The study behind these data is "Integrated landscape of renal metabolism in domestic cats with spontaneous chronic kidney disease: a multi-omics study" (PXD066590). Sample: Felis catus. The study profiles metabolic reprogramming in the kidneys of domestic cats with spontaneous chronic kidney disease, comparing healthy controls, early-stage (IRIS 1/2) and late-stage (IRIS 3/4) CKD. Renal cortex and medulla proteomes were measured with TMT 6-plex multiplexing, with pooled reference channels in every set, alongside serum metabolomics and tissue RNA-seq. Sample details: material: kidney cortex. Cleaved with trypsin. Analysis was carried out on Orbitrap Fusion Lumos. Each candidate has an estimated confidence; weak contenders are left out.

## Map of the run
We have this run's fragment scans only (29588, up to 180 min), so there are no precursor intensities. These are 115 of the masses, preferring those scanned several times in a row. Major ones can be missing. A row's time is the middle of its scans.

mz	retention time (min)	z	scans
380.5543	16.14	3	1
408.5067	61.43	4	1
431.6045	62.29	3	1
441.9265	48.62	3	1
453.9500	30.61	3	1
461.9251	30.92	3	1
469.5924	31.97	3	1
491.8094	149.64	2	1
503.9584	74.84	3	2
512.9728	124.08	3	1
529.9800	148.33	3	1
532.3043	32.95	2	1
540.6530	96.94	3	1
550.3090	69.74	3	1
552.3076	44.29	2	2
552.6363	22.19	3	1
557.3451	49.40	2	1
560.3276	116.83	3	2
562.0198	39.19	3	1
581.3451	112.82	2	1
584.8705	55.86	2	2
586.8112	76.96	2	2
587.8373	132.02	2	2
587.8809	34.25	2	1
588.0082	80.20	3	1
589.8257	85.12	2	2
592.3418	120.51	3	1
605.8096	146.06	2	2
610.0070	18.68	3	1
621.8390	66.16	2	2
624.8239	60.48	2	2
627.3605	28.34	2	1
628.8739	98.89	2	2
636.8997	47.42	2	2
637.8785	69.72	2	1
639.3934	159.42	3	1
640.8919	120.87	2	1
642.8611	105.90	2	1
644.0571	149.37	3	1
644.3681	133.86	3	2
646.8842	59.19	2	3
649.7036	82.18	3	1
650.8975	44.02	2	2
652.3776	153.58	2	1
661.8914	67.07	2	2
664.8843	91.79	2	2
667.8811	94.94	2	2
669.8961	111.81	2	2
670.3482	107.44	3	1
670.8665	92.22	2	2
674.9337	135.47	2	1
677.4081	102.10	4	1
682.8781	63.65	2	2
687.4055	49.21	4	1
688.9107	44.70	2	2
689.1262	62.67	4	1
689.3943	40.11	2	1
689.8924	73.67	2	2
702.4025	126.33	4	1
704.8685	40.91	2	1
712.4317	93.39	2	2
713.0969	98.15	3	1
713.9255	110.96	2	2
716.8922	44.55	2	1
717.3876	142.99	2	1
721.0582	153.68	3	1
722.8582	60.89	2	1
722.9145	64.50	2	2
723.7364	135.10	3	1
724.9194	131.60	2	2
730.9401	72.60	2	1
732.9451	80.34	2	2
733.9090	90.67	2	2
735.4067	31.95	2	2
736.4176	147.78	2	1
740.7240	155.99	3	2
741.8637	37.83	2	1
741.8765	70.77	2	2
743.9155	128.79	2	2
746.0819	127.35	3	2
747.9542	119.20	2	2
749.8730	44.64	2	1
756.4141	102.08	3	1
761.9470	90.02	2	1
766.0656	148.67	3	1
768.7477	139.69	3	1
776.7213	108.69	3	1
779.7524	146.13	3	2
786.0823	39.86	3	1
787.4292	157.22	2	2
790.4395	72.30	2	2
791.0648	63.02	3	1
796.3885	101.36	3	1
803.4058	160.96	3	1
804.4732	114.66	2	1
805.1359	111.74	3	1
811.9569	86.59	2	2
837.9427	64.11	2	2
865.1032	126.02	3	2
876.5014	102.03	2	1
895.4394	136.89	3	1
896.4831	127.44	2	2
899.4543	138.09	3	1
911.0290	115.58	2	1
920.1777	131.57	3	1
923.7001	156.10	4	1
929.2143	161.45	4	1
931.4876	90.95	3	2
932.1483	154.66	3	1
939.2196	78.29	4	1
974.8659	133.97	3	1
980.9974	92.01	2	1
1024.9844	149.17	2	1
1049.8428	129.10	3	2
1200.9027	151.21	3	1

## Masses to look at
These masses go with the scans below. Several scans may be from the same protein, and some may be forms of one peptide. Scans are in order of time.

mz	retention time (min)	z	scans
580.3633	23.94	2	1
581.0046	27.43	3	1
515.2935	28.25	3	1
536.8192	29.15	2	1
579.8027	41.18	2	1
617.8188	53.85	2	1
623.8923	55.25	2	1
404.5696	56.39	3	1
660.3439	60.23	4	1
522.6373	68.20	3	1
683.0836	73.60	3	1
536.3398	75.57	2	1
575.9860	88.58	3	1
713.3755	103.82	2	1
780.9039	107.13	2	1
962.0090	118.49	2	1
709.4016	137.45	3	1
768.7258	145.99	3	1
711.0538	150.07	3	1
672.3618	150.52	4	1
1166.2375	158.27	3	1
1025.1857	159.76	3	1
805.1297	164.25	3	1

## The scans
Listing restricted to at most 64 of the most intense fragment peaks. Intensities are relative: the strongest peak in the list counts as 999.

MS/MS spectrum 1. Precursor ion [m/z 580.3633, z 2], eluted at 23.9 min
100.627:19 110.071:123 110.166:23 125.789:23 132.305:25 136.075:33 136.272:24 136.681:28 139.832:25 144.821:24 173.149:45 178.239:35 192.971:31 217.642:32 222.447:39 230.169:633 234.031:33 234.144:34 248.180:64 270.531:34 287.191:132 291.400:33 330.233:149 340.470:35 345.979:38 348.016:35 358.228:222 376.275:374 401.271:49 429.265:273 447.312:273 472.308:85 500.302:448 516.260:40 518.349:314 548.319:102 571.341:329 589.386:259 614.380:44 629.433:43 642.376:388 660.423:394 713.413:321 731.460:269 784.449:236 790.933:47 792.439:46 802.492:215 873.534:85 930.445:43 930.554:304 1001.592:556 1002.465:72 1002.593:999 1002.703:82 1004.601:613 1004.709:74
Best hit: [TMT6plex]-GAAAAAAAK[TMT6plex] (prob. 0.99)
Marked peaks:
230.17: intact tag
500.30: b4
660.42: y5
642.38: b6
376.28: y1
571.34: b5
713.41: b7
518.35: y3
447.31: y2
429.27: b3
731.46: y6
589.39: y4
784.45: b8
358.23: b2
802.49: y7
330.23: a2
287.19: b1
472.31: a4
873.53: y8
401.27: a3
614.38: a6

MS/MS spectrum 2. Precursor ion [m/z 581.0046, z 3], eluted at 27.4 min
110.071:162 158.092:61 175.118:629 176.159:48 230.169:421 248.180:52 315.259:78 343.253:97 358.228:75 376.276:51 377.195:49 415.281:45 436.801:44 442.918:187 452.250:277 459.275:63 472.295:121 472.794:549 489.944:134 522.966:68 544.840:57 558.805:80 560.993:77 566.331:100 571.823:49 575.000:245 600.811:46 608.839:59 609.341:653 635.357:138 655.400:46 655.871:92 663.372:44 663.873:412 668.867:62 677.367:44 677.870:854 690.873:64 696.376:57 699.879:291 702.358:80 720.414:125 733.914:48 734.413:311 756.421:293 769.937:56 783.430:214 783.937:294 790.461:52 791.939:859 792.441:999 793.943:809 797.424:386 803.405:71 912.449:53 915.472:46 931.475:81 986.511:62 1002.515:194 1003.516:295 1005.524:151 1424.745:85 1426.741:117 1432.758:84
Best hit: [TMT6plex]-IEK[TMT6plex]DTDGHLVR (prob. 0.99)
Marked peaks:
677.87: b8²⁺
609.34: b7²⁺
175.12: y1
472.79: b4²⁺
230.17: intact tag
797.42: y7
734.41: b9²⁺
699.88: y10²⁺
575.00: prec-H2O³⁺
110.07: Imm-H
635.36: y9²⁺
472.30: b2
343.25: b1
315.26: a1
690.87: y10-H2O²⁺
668.87: b8-H2O²⁺
158.09: y1-NH3
696.38: y6
912.45: y8
571.82: b6-H2O²⁺
415.28: b3²⁺

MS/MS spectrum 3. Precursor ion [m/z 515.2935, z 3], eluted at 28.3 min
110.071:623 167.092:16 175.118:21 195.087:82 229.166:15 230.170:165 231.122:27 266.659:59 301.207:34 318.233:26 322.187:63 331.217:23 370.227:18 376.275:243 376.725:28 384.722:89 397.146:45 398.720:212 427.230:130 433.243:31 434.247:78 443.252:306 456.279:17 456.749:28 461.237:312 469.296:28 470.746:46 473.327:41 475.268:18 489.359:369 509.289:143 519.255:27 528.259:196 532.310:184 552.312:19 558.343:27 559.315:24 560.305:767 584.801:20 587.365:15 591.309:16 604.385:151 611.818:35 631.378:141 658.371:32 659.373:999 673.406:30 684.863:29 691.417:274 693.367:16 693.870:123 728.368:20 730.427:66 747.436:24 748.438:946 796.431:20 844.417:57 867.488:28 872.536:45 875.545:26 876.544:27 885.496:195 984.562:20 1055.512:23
Best hit: [TMT6plex]-AC[Carbamidomethyl]VVHGSDLK[TMT6plex] (prob. 0.99)
Marked peaks:
659.37: b4
748.44: y5
560.31: b3
110.07: Imm-H
489.36: y2
461.24: b2
443.25: y6²⁺
691.42: y4
376.28: y1
398.72: b5²⁺
528.26: b8²⁺
885.50: y6
532.31: a3
230.17: intact tag
604.39: y3
509.29: prec-H2O³⁺
631.38: a4
427.23: b6²⁺
195.09: internal HG
434.25: y6-H2O²⁺
730.43: y5-H2O
470.75: b7²⁺
397.15: internal HGSD
301.21: b1
433.24: a2
673.41: y4-H2O
867.49: y6-H2O
519.26: b8-H2O²⁺
1055.51: b8
796.43: b5
984.56: y7
584.80: b9²⁺
167.09: internal HG-CO

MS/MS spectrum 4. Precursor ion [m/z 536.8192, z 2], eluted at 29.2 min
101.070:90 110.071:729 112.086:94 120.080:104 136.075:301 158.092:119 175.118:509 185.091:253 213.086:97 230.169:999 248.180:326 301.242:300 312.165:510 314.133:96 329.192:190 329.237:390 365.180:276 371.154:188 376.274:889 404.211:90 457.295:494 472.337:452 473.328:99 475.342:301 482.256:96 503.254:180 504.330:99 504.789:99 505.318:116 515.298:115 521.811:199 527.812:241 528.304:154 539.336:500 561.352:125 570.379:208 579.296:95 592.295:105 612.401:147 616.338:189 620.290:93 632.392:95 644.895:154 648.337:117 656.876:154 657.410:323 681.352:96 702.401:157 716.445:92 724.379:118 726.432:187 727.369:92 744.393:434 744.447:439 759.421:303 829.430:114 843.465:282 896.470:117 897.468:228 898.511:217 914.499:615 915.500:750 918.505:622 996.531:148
Best hit: [TMT6plex]-VQLSSPGR (prob. 0.99)
Marked peaks:
230.17: intact tag
312.17: y3-NH3
175.12: y1
457.30: b2
744.45: b5
744.39: y7
329.24: b1
657.41: b4
301.24: a1
527.81: prec-H2O²⁺
898.51: b7
570.38: b3
329.19: y3
616.34: y6
726.43: b5-H2O
503.25: y5
528.30: prec-NH3²⁺
158.09: y1-NH3
112.09: Imm-R-NH3
727.37: y7-NH3
716.45: a5
101.07: Imm-Q

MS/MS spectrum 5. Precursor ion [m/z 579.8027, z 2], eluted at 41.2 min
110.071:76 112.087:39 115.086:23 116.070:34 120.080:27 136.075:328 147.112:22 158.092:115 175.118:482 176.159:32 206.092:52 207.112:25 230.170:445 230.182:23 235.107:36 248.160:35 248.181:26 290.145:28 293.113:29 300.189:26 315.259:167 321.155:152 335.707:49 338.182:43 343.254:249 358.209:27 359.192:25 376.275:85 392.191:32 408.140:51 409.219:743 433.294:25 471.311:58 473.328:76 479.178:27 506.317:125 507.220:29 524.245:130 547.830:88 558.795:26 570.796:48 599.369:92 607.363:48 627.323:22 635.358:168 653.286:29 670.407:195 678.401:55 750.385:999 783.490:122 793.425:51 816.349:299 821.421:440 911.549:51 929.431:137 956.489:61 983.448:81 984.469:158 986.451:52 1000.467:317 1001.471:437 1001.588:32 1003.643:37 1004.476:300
Best hit: [TMT6plex]-IYEDAYR (prob. 0.99)
Marked peaks:
750.39: b4
409.22: y3
175.12: y1
230.17: intact tag
821.42: b5
136.08: Imm-Y
816.35: y6
343.25: b1
635.36: b3
315.26: a1
321.16: y2-NH3
524.25: y4
506.32: b2
158.09: y1-NH3
408.14: internal YED
793.43: a5
570.80: prec-H2O²⁺
607.36: a3
338.18: y2
112.09: Imm-R-NH3
235.11: internal AY
392.19: y3-NH3
507.22: y4-NH3
293.11: internal YE
653.29: y5
479.18: internal YEDA
207.11: internal AY-CO

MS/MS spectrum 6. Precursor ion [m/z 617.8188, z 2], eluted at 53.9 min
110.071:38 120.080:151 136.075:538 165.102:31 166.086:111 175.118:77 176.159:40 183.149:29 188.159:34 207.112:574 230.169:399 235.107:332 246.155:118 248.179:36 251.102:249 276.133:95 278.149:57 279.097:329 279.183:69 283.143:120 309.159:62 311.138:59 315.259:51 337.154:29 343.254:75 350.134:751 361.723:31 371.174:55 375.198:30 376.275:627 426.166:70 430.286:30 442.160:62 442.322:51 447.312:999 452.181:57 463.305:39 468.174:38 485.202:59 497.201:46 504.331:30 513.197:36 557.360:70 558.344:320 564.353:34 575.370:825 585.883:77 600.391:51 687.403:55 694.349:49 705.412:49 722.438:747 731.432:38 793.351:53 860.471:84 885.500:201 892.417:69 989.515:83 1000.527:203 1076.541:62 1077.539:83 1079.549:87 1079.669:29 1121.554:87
Best hit: AYDYFQAK[TMT6plex] (prob. 0.99)
Marked peaks:
447.31: y2
575.37: y3
350.13: b3
722.44: y4
376.28: y1
207.11: a2
136.08: Imm-Y
230.17: intact tag
235.11: b2
279.10: internal YD
558.34: y3-NH3
251.10: internal YD-CO
1000.53: y6
885.50: y5
120.08: Imm-F
283.14: internal YF-CO
276.13: internal FQ
557.36: y3-H2O
426.17: internal DYF
442.16: internal YDY
485.20: a4
311.14: internal YF
705.41: y4-NH3
513.20: b4
361.72: y4²⁺
430.29: y2-NH3

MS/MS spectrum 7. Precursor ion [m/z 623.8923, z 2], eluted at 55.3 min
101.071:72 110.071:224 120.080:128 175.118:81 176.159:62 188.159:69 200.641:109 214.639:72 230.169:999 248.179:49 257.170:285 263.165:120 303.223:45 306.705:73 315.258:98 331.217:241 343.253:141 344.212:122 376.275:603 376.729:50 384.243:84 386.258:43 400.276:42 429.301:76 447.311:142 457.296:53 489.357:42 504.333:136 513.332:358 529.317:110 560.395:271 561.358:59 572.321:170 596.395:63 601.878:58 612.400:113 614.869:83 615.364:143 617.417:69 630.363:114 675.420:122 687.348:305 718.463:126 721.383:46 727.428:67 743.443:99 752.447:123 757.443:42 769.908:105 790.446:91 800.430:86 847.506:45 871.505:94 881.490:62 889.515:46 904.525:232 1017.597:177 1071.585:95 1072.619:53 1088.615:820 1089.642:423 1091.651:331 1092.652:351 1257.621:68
Best hit: [TMT6plex]-LGETLQK[TMT6plex] (prob. 0.99)
Marked peaks:
230.17: intact tag
376.28: y1
904.53: y6
343.25: b1
504.33: y2
718.46: y4
630.36: b4
529.32: b3
743.44: b5
315.26: a1
871.51: b6
101.07: Imm-Q
617.42: y3
847.51: y5
400.28: b2

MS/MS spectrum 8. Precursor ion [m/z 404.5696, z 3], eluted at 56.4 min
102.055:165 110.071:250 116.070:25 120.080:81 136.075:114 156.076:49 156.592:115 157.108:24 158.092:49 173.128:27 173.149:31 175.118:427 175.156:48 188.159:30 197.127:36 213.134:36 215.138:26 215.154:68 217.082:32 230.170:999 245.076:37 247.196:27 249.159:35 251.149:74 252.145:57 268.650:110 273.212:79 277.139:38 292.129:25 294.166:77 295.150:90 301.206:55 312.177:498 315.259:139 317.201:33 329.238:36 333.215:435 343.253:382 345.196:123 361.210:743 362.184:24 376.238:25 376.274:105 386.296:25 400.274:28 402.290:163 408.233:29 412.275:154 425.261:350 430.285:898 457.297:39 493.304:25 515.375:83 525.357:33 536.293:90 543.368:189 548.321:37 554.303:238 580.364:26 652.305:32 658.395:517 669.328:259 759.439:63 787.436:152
Best hit: [TMT6plex]-LSLDELHR (prob. 0.99)
Marked peaks:
230.17: intact tag
430.29: b2
658.40: b4
312.18: y2
175.12: y1
343.25: b1
425.26: y3
669.33: y5
110.07: Imm-H
554.30: y4
543.37: b3
102.06: Imm-E
402.29: a2
412.28: b2-H2O
787.44: b5
315.26: a1
156.59: y2²⁺
268.65: y4-H2O²⁺
536.29: y4-H2O
295.15: y2-NH3
515.38: a3
294.17: y2-H2O
251.15: internal LH
759.44: a5
158.09: y1-NH3
245.08: internal DE
213.13: y3²⁺
525.36: b3-H2O
652.31: y5-NH3
217.08: internal DE-CO
408.23: y3-NH3
157.11: y1-H2O

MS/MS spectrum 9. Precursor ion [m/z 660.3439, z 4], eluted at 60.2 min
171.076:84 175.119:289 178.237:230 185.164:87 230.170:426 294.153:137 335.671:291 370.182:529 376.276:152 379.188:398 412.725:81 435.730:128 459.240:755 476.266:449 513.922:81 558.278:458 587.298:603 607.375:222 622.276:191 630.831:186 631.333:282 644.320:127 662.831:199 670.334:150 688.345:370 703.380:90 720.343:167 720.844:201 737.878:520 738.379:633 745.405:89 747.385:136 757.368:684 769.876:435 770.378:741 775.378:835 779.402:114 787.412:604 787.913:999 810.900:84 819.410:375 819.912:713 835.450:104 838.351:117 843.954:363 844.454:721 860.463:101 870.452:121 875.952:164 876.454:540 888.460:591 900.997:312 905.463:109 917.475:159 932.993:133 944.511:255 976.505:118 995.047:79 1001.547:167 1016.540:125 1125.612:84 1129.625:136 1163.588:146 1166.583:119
Best hit: [TMT6plex]-GGDQTSLLVVDK[TMT6plex]ETDHM[Oxidation]YR (prob. 0.99)
Marked peaks:
787.91: y11-CH4SO²⁺ 13C
775.38: b6
459.24: b3
770.38: y10²⁺ 13C
844.45: y12-CH4SO²⁺ 13C
819.91: y11²⁺ 13C
757.37: b6-H2O
738.38: y10-CH4SO²⁺ 13C
787.41: y11-CH4SO²⁺
587.30: b4
888.46: b7
737.88: y10-CH4SO²⁺
558.28: y4-CH4SO
769.88: y10²⁺
230.17: intact tag
819.41: y11²⁺
688.35: b5
843.95: y12-CH4SO²⁺
175.12: y1
631.33: y8-CH4SO²⁺ 13C
720.84: y9²⁺ 13C
662.83: y8²⁺
622.28: y4
630.83: y8-CH4SO²⁺
1001.55: b8
720.34: y9²⁺
875.95: y12²⁺
670.33: b5-H2O
747.39: a6
870.45: b7-H2O
838.35: y6
860.46: a7
703.38: internal DK[TMT6plex]ET
810.90: y11-NH3²⁺

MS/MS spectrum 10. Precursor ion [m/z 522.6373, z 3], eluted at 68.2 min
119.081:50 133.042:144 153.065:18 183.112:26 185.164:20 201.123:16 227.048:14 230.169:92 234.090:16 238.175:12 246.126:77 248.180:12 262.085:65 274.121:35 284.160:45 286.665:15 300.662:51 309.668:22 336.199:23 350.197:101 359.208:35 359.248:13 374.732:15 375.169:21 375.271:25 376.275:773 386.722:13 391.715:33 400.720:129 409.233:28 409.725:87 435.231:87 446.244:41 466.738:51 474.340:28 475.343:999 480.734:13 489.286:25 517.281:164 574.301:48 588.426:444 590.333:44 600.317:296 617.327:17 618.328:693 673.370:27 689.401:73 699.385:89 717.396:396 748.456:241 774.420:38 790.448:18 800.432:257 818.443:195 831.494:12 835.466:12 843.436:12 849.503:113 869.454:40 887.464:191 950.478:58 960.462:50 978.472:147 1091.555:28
Best hit: [TMT6plex]-ESATVTC[Carbamidomethyl]LVK[TMT6plex] (prob. 0.99)
Marked peaks:
475.34: y2
376.28: y1
618.33: b4
588.43: y3
717.40: b5
600.32: b4-H2O
800.43: b6-H2O
748.46: y4
818.44: b6
517.28: b3
978.47: b7
133.04: Imm-C(cam)
849.50: y5
230.17: intact tag
699.39: b5-H2O
246.13: internal C[Carbamidomethyl]L-CO
689.40: a5
262.09: internal TC[Carbamidomethyl]
950.48: a7
960.46: b7-H2O
590.33: a4
446.24: b2
274.12: internal C[Carbamidomethyl]L
359.21: b1
1091.56: b8
183.11: internal TV-H2O
489.29: a3
375.17: internal TC[Carbamidomethyl]L
790.45: a6
201.12: internal TV
234.09: internal TC[Carbamidomethyl]-CO
374.73: y4²⁺
359.25: y1-NH3
831.49: y5-H2O
238.18: y2²⁺

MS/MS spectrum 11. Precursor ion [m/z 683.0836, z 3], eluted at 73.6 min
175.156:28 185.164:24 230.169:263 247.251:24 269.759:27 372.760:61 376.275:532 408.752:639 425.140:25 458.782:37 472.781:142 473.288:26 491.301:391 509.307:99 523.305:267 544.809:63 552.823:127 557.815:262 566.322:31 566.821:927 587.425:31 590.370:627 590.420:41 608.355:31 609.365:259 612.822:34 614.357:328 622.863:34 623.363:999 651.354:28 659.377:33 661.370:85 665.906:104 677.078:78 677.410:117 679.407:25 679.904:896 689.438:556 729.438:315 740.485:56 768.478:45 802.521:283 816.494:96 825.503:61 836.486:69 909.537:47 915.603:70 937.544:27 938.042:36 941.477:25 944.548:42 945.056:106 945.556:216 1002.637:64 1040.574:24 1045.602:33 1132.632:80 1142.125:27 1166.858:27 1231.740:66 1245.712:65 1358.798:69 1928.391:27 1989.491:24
Best hit: [TMT6plex]-K[TMT6plex]GGDQTSLLVVDK[TMT6plex] (prob. 0.99)
Marked peaks:
623.36: b8²⁺
566.82: b7²⁺
679.90: b9²⁺
408.75: b4²⁺
590.37: y3
689.44: y4
376.28: y1
491.30: y2
614.36: b8-H2O²⁺
729.44: b10²⁺
802.52: y5
523.31: b6²⁺
230.17: intact tag
557.82: b7-H2O²⁺
472.78: b5²⁺
677.41: prec-NH3³⁺
816.49: b4
1132.63: b7
677.08: prec-H2O³⁺
915.60: y6
836.49: b12²⁺
1358.80: b9
1231.74: y9
1245.71: b8
1002.64: y7
944.55: b5
1045.60: b6
587.43: b1
473.29: y2-H2O

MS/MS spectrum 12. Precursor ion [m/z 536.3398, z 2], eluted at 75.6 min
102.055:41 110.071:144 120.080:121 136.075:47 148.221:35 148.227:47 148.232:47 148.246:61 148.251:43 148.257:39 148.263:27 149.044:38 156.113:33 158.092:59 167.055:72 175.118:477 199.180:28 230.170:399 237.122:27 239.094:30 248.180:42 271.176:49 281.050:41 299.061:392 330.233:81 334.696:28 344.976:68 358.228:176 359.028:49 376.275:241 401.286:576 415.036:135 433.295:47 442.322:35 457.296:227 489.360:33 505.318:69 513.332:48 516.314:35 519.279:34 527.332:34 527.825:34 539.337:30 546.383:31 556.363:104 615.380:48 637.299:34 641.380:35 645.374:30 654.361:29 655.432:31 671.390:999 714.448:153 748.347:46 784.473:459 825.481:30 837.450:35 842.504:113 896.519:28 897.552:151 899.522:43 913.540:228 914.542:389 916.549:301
Best hit: [TMT6plex]-QVVDLIR (prob. 0.98)
Marked peaks:
671.39: b4
401.29: y3
175.12: y1
784.47: b5
230.17: intact tag
457.30: b2
358.23: b1
714.45: y6
897.55: b6
556.36: b3
330.23: a1
158.09: y1-NH3
271.18: y2-NH3
615.38: y5
516.31: y4
527.83: prec-NH3²⁺
527.33: prec-H2O²⁺
539.34: b3-NH3
654.36: b4-NH3

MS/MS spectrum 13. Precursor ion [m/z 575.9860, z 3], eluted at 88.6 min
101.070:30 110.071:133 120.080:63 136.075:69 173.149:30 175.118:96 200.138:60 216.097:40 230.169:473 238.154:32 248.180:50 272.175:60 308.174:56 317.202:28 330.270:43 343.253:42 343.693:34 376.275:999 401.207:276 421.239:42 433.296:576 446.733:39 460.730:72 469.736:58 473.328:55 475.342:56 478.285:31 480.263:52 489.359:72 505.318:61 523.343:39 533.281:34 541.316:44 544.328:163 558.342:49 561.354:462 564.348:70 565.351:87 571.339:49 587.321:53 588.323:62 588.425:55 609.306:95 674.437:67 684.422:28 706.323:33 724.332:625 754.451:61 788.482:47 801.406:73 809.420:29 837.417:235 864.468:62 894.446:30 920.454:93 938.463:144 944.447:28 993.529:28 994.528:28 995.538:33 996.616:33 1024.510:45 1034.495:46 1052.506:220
Best hit: [TMT6plex]-SYEDLTNIQGK[TMT6plex] (prob. 0.99)
Marked peaks:
376.28: y1
724.33: b4
433.30: y2
230.17: intact tag
561.35: y3
837.42: b5
1052.51: b7
544.33: y3-NH3
938.46: b6
609.31: b3
920.45: b6-H2O
136.08: Imm-Y
674.44: y4
480.26: b2
788.48: y5
1034.50: b7-H2O
1024.51: a7
216.10: internal TN
706.32: b4-H2O
101.07: Imm-Q
809.42: a5
317.20: b1

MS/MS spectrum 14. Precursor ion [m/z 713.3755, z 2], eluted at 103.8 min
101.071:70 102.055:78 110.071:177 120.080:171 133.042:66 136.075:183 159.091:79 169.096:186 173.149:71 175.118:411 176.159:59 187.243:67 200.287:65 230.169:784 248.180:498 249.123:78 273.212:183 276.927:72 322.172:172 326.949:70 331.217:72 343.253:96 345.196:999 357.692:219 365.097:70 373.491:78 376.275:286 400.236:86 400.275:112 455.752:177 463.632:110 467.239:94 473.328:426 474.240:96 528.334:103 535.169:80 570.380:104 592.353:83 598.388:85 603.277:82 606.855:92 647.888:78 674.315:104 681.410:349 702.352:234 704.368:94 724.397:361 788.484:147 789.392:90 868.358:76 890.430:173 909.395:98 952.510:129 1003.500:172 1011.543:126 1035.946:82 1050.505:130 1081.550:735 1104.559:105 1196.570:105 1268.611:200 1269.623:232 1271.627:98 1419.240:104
Best hit: [TMT6plex]-N[Deamidated]EIDSTLTFR (prob. 0.99)
Marked peaks:
345.20: b1
230.17: intact tag
1081.55: y9
175.12: y1
724.40: y6
702.35: b4
890.43: b6
1003.50: b7
120.08: Imm-F
952.51: y8
1104.56: b8
474.24: b2
704.37: prec-H2O²⁺
789.39: b5
102.06: Imm-E

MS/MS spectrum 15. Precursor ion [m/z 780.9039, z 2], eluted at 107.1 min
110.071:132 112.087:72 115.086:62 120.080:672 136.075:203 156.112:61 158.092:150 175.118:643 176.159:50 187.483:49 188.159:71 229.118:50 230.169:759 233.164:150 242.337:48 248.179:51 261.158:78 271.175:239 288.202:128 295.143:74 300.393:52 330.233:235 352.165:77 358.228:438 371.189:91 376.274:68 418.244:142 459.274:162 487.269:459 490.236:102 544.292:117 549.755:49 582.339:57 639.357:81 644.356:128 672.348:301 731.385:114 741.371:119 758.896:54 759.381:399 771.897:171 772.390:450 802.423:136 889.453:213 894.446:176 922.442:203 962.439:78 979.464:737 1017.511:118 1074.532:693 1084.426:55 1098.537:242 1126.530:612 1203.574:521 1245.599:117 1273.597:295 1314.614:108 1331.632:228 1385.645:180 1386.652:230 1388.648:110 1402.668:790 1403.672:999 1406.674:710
Best hit: [TMT6plex]-QEGQSYGFFLR (prob. 0.99)
Marked peaks:
230.17: intact tag
979.46: b7
1074.53: y9
120.08: Imm-F
175.12: y1
1126.53: b8
1203.57: y10
487.27: b2
772.39: prec-NH3²⁺
358.23: b1
759.38: b5
672.35: b4
1273.60: b9
1098.54: a8
271.18: y2-NH3
330.23: a1
889.45: y7
922.44: b6
136.08: Imm-Y
894.45: a6
771.90: prec-H2O²⁺
459.27: a2
233.16: internal FL-CO
158.09: y1-NH3
418.24: y3-NH3
802.42: y6
644.36: a4
288.20: y2
741.37: b5-H2O
1017.51: y8
1245.60: a9
544.29: b3
731.39: a5
639.36: y5
261.16: internal FL
962.44: b7-NH3
352.17: internal GFF
295.14: internal FF
112.09: Imm-R-NH3
582.34: y4

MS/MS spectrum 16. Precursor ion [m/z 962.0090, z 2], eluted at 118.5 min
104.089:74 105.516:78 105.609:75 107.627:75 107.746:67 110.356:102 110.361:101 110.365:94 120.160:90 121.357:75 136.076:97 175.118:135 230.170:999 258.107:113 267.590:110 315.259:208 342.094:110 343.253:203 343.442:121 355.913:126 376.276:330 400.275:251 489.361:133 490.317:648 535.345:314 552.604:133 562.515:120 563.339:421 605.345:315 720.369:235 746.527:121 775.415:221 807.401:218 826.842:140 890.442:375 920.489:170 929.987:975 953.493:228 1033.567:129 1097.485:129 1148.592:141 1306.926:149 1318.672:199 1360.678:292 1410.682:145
Best hit: [TMT6plex]-IGYPDDIISN[Deamidated]DNK[TMT6plex] (prob. 0.99)
Marked peaks:
230.17: intact tag
490.32: y2
563.34: b3
890.44: b6
376.28: y1
605.35: y3
535.35: a3
1360.68: y10
400.28: b2
720.37: y4
953.49: prec-NH3²⁺
775.42: b5
807.40: y5
315.26: a1
343.25: b1
1318.67: b10
920.49: y6
1148.59: y8
1033.57: y7
136.08: Imm-Y

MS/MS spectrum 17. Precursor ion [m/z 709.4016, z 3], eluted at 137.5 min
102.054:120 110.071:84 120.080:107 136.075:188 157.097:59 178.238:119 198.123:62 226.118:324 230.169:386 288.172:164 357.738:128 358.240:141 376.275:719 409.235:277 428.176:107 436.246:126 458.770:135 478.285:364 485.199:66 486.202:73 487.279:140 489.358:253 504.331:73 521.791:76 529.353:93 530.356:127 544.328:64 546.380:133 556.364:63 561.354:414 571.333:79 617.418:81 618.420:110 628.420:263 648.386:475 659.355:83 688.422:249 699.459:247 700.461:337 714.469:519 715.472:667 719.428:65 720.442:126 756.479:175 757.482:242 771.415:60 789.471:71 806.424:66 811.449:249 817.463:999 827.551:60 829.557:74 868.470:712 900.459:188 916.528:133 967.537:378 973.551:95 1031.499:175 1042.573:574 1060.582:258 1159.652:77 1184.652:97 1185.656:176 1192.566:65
Best hit: [TMT6plex]-TFPLEVGSVVGYSGQK[TMT6plex] (prob. 0.99)
Marked peaks:
817.46: b5
376.28: y1
868.47: y6
1042.57: b8-H2O
648.39: y4
561.35: y3
230.17: intact tag
967.54: y7
478.29: b2
1060.58: b8
688.42: b4
811.45: y5
136.08: Imm-Y
916.53: b6
102.05: Imm-E
120.08: Imm-F
973.55: b7
1159.65: b9
504.33: y2
789.47: a5
544.33: y3-NH3
157.10: internal VG
Likely interfering peptide: [TMT6plex]-VTVVAGPSQDIIPQLK[TMT6plex] (3+), giving y2 489.36, b3 529.35, y3 617.42, b4 628.42, b5 699.46, y4 714.47, b6 756.48, y5 827.55

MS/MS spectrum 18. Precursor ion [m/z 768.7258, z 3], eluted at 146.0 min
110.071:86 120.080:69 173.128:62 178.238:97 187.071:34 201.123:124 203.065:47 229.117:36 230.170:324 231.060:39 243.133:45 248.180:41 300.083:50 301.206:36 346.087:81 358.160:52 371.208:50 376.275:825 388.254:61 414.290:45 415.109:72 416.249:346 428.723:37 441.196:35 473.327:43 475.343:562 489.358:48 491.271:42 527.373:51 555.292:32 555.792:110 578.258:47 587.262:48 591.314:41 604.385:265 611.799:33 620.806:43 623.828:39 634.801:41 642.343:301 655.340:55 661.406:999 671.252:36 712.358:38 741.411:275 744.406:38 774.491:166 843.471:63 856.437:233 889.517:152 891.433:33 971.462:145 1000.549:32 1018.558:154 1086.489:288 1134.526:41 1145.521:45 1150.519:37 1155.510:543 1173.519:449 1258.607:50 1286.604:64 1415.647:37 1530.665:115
Best hit: [TMT6plex]-WPEVDDDSIEDLGEVK[TMT6plex] (prob. 0.99)
Marked peaks:
661.41: y4
376.28: y1
475.34: y2
1155.51: b8-H2O
1173.52: b8
416.25: b1
230.17: intact tag
642.34: b3
1086.49: b7
741.41: b4
604.39: y3
856.44: b5
774.49: y5
1018.56: y7
889.52: y6
971.46: b6
201.12: internal SI
1530.67: b11
346.09: internal DDD
1286.60: b9
173.13: internal SI-CO
388.25: a1
358.16: internal IED
1258.61: a9
203.07: internal DS
243.13: internal IE
1145.52: a8
231.06: internal DD
1415.65: b10
229.12: internal EV
671.25: internal PEVDDD
441.20: internal PEVD
187.07: internal GE
1000.55: y7-H2O

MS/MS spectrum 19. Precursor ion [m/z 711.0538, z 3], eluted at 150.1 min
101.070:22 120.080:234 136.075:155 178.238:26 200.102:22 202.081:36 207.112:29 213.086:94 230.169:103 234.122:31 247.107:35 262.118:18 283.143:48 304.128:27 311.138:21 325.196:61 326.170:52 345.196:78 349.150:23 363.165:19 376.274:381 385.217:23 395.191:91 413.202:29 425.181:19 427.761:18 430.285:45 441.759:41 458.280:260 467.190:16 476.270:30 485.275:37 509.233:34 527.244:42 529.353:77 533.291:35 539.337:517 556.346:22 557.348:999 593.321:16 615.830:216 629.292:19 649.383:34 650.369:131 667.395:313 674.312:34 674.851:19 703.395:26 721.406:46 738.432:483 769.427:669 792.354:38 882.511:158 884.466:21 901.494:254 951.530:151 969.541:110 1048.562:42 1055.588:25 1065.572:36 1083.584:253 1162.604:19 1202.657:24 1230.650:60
Best hit: [TMT6plex]-DLVPDLSNFYAQYK[TMT6plex] (prob. 0.99)
Marked peaks:
557.35: b3
769.43: b5
539.34: y2
738.43: y4
376.27: y1
667.40: y3
458.28: b2
901.49: y5
1083.58: b8
120.08: Imm-F
882.51: b6
136.08: Imm-Y
951.53: b7-H2O
650.37: y3-NH3
969.54: b7
230.17: intact tag
213.09: internal PD
345.20: b1
529.35: a3
1230.65: b9
326.17: internal PDL
283.14: internal FY-CO
721.41: y4-NH3
430.29: a2
527.24: internal PDLSN
1048.56: y6
202.08: internal SN
1065.57: b8-H2O
649.38: y3-H2O
674.31: internal PDLSNF
234.12: internal NF-CO
413.20: internal PDLS
1055.59: a8
1202.66: a9
349.15: internal SNF
200.10: internal AQ
101.07: Imm-Q
311.14: internal FY
884.47: y5-NH3
425.18: internal NFY
363.17: internal YAQ
1162.60: y7
262.12: internal NF

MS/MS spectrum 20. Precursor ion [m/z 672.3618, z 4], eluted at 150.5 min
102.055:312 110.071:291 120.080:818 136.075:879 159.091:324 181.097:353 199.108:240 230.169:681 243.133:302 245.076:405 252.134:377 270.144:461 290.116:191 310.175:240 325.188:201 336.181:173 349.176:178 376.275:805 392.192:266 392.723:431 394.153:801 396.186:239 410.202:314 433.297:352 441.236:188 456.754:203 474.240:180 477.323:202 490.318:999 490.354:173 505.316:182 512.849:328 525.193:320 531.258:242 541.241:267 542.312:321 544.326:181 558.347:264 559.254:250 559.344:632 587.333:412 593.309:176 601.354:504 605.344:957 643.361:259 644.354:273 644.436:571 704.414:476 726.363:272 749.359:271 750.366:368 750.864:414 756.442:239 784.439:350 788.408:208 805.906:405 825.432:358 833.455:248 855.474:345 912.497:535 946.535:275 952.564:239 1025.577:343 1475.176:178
Best hit: [TMT6plex]-GSPAELAGLEDEDIIIEVN[Deamidated]GGK[TMT6plex] isolated at M+1 (prob. 0.90)
Marked peaks:
490.32: y3
605.34: y4
376.28: y1
230.17: intact tag
912.50: b8
704.41: y5
587.33: y4-H2O
433.30: y2
784.44: b6
855.47: b7
1025.58: b9
542.31: b4
102.06: Imm-E
946.54: y7
833.46: y6
756.44: a6

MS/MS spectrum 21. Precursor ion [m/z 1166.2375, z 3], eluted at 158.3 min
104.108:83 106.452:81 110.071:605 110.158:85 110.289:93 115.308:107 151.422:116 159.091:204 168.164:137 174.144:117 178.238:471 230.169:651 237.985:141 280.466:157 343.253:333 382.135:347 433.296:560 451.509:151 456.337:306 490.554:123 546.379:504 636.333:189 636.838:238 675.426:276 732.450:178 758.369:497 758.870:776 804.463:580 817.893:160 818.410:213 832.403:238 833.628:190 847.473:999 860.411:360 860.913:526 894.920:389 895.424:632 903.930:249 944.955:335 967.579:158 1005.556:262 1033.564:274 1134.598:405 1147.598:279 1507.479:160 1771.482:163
Best hit: [TMT6plex]-LLFEDWTHEDFGSVLDSEDEVEELGK[TMT6plex] (prob. 0.99)
Marked peaks:
847.47: b5
758.87: b10²⁺ 13C
230.17: intact tag
895.42: b13-H2O²⁺ 13C
110.07: Imm-H
804.46: y5
433.30: y2
860.91: b12²⁺ 13C
546.38: y3
758.37: b10²⁺
1134.60: b7
894.92: b13-H2O²⁺
860.41: b12²⁺
382.14: internal HED
343.25: b1
456.34: b2
1147.60: y8
675.43: y4
1033.56: b6
1005.56: a6
903.93: b13²⁺
636.84: b8²⁺ 13C
159.09: Imm-W
636.33: b8²⁺
732.45: b4

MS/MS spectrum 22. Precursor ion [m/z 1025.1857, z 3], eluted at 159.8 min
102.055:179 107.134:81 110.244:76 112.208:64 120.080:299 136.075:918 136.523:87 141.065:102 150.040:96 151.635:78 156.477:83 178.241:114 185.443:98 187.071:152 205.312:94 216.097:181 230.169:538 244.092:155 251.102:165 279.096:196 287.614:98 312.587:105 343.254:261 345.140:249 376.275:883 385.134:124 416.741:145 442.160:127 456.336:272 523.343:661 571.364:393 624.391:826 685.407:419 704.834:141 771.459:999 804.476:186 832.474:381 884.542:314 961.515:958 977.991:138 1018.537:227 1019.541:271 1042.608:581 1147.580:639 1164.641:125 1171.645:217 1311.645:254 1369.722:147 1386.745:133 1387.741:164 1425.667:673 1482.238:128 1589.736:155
Best hit: [TMT6plex]-LIDNFEGEYDYVTNEGTLFTFK[TMT6plex] (prob. 0.99)
Marked peaks:
771.46: y4
961.52: b6
136.08: Imm-Y
376.28: y1
624.39: y3
1425.67: b10
523.34: y2
1147.58: b8
1042.61: y7
230.17: intact tag
685.41: b4
571.36: b3
832.47: b5
884.54: y5
120.08: Imm-F
456.34: b2
1019.54: b7 13C
343.25: b1
345.14: internal TNE
1018.54: b7
1171.65: y8
279.10: internal YD
804.48: a5
216.10: internal TN
102.06: Imm-E
251.10: internal YD-CO
1387.74: y10 13C
244.09: internal NE
187.07: internal EG
1369.72: y10-NH3
1386.75: y10
442.16: internal YDY

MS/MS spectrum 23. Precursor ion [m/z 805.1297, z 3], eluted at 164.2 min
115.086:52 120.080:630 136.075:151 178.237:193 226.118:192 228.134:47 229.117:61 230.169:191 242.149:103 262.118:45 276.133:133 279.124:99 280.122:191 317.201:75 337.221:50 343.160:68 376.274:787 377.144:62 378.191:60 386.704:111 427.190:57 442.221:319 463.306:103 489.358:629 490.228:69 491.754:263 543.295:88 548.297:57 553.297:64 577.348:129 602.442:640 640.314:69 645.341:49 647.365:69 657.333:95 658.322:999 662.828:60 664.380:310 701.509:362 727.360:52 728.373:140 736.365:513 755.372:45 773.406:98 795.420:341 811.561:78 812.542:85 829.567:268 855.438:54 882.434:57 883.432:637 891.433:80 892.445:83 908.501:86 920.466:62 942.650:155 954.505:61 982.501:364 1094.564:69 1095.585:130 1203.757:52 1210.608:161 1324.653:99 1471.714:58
Best hit: [TMT6plex]-SPEDPQVLDNFLQVLIK[TMT6plex] (prob. 0.99)
Marked peaks:
658.32: b4
376.27: y1
602.44: y3
883.43: b6
120.08: Imm-F
489.36: y2
982.50: b7
701.51: y4
829.57: y5
226.12: internal PQ
230.17: intact tag
1210.61: b9
942.65: y6
1095.59: b8
242.15: internal LQ
1324.65: b10
543.30: b3
812.54: y5-NH3
317.20: b1
490.23: internal LDNF
640.31: b4-H2O
343.16: internal LDN
553.30: internal PQVLD
377.14: internal DNF
229.12: internal LD
954.51: a7
1471.71: b11
855.44: a6
1203.76: y8
228.13: internal QV
755.37: b5
262.12: internal NF

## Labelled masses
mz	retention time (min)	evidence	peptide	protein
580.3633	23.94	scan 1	[TMT6plex]-GAAAAAAAK[TMT6plex]	Large ribosomal subunit protein eL14 (A0ABI7WMV8)
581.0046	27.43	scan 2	[TMT6plex]-IEK[TMT6plex]DTDGHLVR	PDZK1
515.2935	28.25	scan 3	[TMT6plex]-AC[Carbamidomethyl]VVHGSDLK[TMT6plex]	ATP1A1
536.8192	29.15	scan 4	[TMT6plex]-VQLSSPGR	MAN2C1
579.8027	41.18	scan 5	[TMT6plex]-IYEDAYR	TFAM
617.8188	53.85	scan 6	AYDYFQAK[TMT6plex]	PDZK1
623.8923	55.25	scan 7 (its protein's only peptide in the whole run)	[TMT6plex]-LGETLQK[TMT6plex]	FN3KRP (rests on one peptide)
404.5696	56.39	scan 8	[TMT6plex]-LSLDELHR	ATP1A1
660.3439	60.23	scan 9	[TMT6plex]-GGDQTSLLVVDK[TMT6plex]ETDHM[Oxidation]YR	PDZK1
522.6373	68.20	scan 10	[TMT6plex]-ESATVTC[Carbamidomethyl]LVK[TMT6plex]	Ig-like domain-containing protein (A0ABI7X151)
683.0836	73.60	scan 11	[TMT6plex]-K[TMT6plex]GGDQTSLLVVDK[TMT6plex]	PDZK1
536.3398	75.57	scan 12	[TMT6plex]-QVVDLIR	SNX27
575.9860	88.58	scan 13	[TMT6plex]-SYEDLTNIQGK[TMT6plex]	SPTA1
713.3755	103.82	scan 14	[TMT6plex]-N[Deamidated]EIDSTLTFR	SDHB
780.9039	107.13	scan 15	[TMT6plex]-QEGQSYGFFLR	PDZK1
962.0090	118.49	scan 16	[TMT6plex]-IGYPDDIISN[Deamidated]DNK[TMT6plex]	MME
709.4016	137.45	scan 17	[TMT6plex]-TFPLEVGSVVGYSGQK[TMT6plex]	PREP
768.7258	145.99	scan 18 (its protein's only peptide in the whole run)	[TMT6plex]-WPEVDDDSIEDLGEVK[TMT6plex]	CZIB (rests on one peptide)
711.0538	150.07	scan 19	[TMT6plex]-DLVPDLSNFYAQYK[TMT6plex]	SDHB
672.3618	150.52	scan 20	[TMT6plex]-GSPAELAGLEDEDIIIEVN[Deamidated]GGK[TMT6plex] isolated at M+1	PDZK1
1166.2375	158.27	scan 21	[TMT6plex]-LLFEDWTHEDFGSVLDSEDEVEELGK[TMT6plex]	Chitinase domain-containing protein 1 (A0ABI7W529)
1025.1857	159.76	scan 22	[TMT6plex]-LIDNFEGEYDYVTNEGTLFTFK[TMT6plex]	PREP
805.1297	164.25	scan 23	[TMT6plex]-SPEDPQVLDNFLQVLIK[TMT6plex]	PDK3

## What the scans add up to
- Scans 2, 6, 9, 11, 15 and 20: 6 peptides of PDZ domain-containing protein (PDZK1, A0ABI7ZKX1). These scans cover residues 90-111, 385-404, 482-503 and 532-539 of its 592 residues.
- Scans 3 and 8: 2 peptides of Sodium/potassium-transporting ATPase subunit alpha (ATP1A1, A0ABI8A2Q4). These scans cover residues 76-83 and 692-701 of its 1075 residues.
- Scans 14 and 19: 2 peptides of Succinate dehydrogenase [ubiquinone] iron-sulfur subunit, mitochondrial (SDHB, A0ABI7ZAK4). These scans cover residues 82-91 and 139-152 of its 296 residues.
- Scans 17 and 22: 2 peptides of Prolyl endopeptidase (PREP, A0ABI7VX42). These scans cover residues 303-324 and 395-410 of its 731 residues.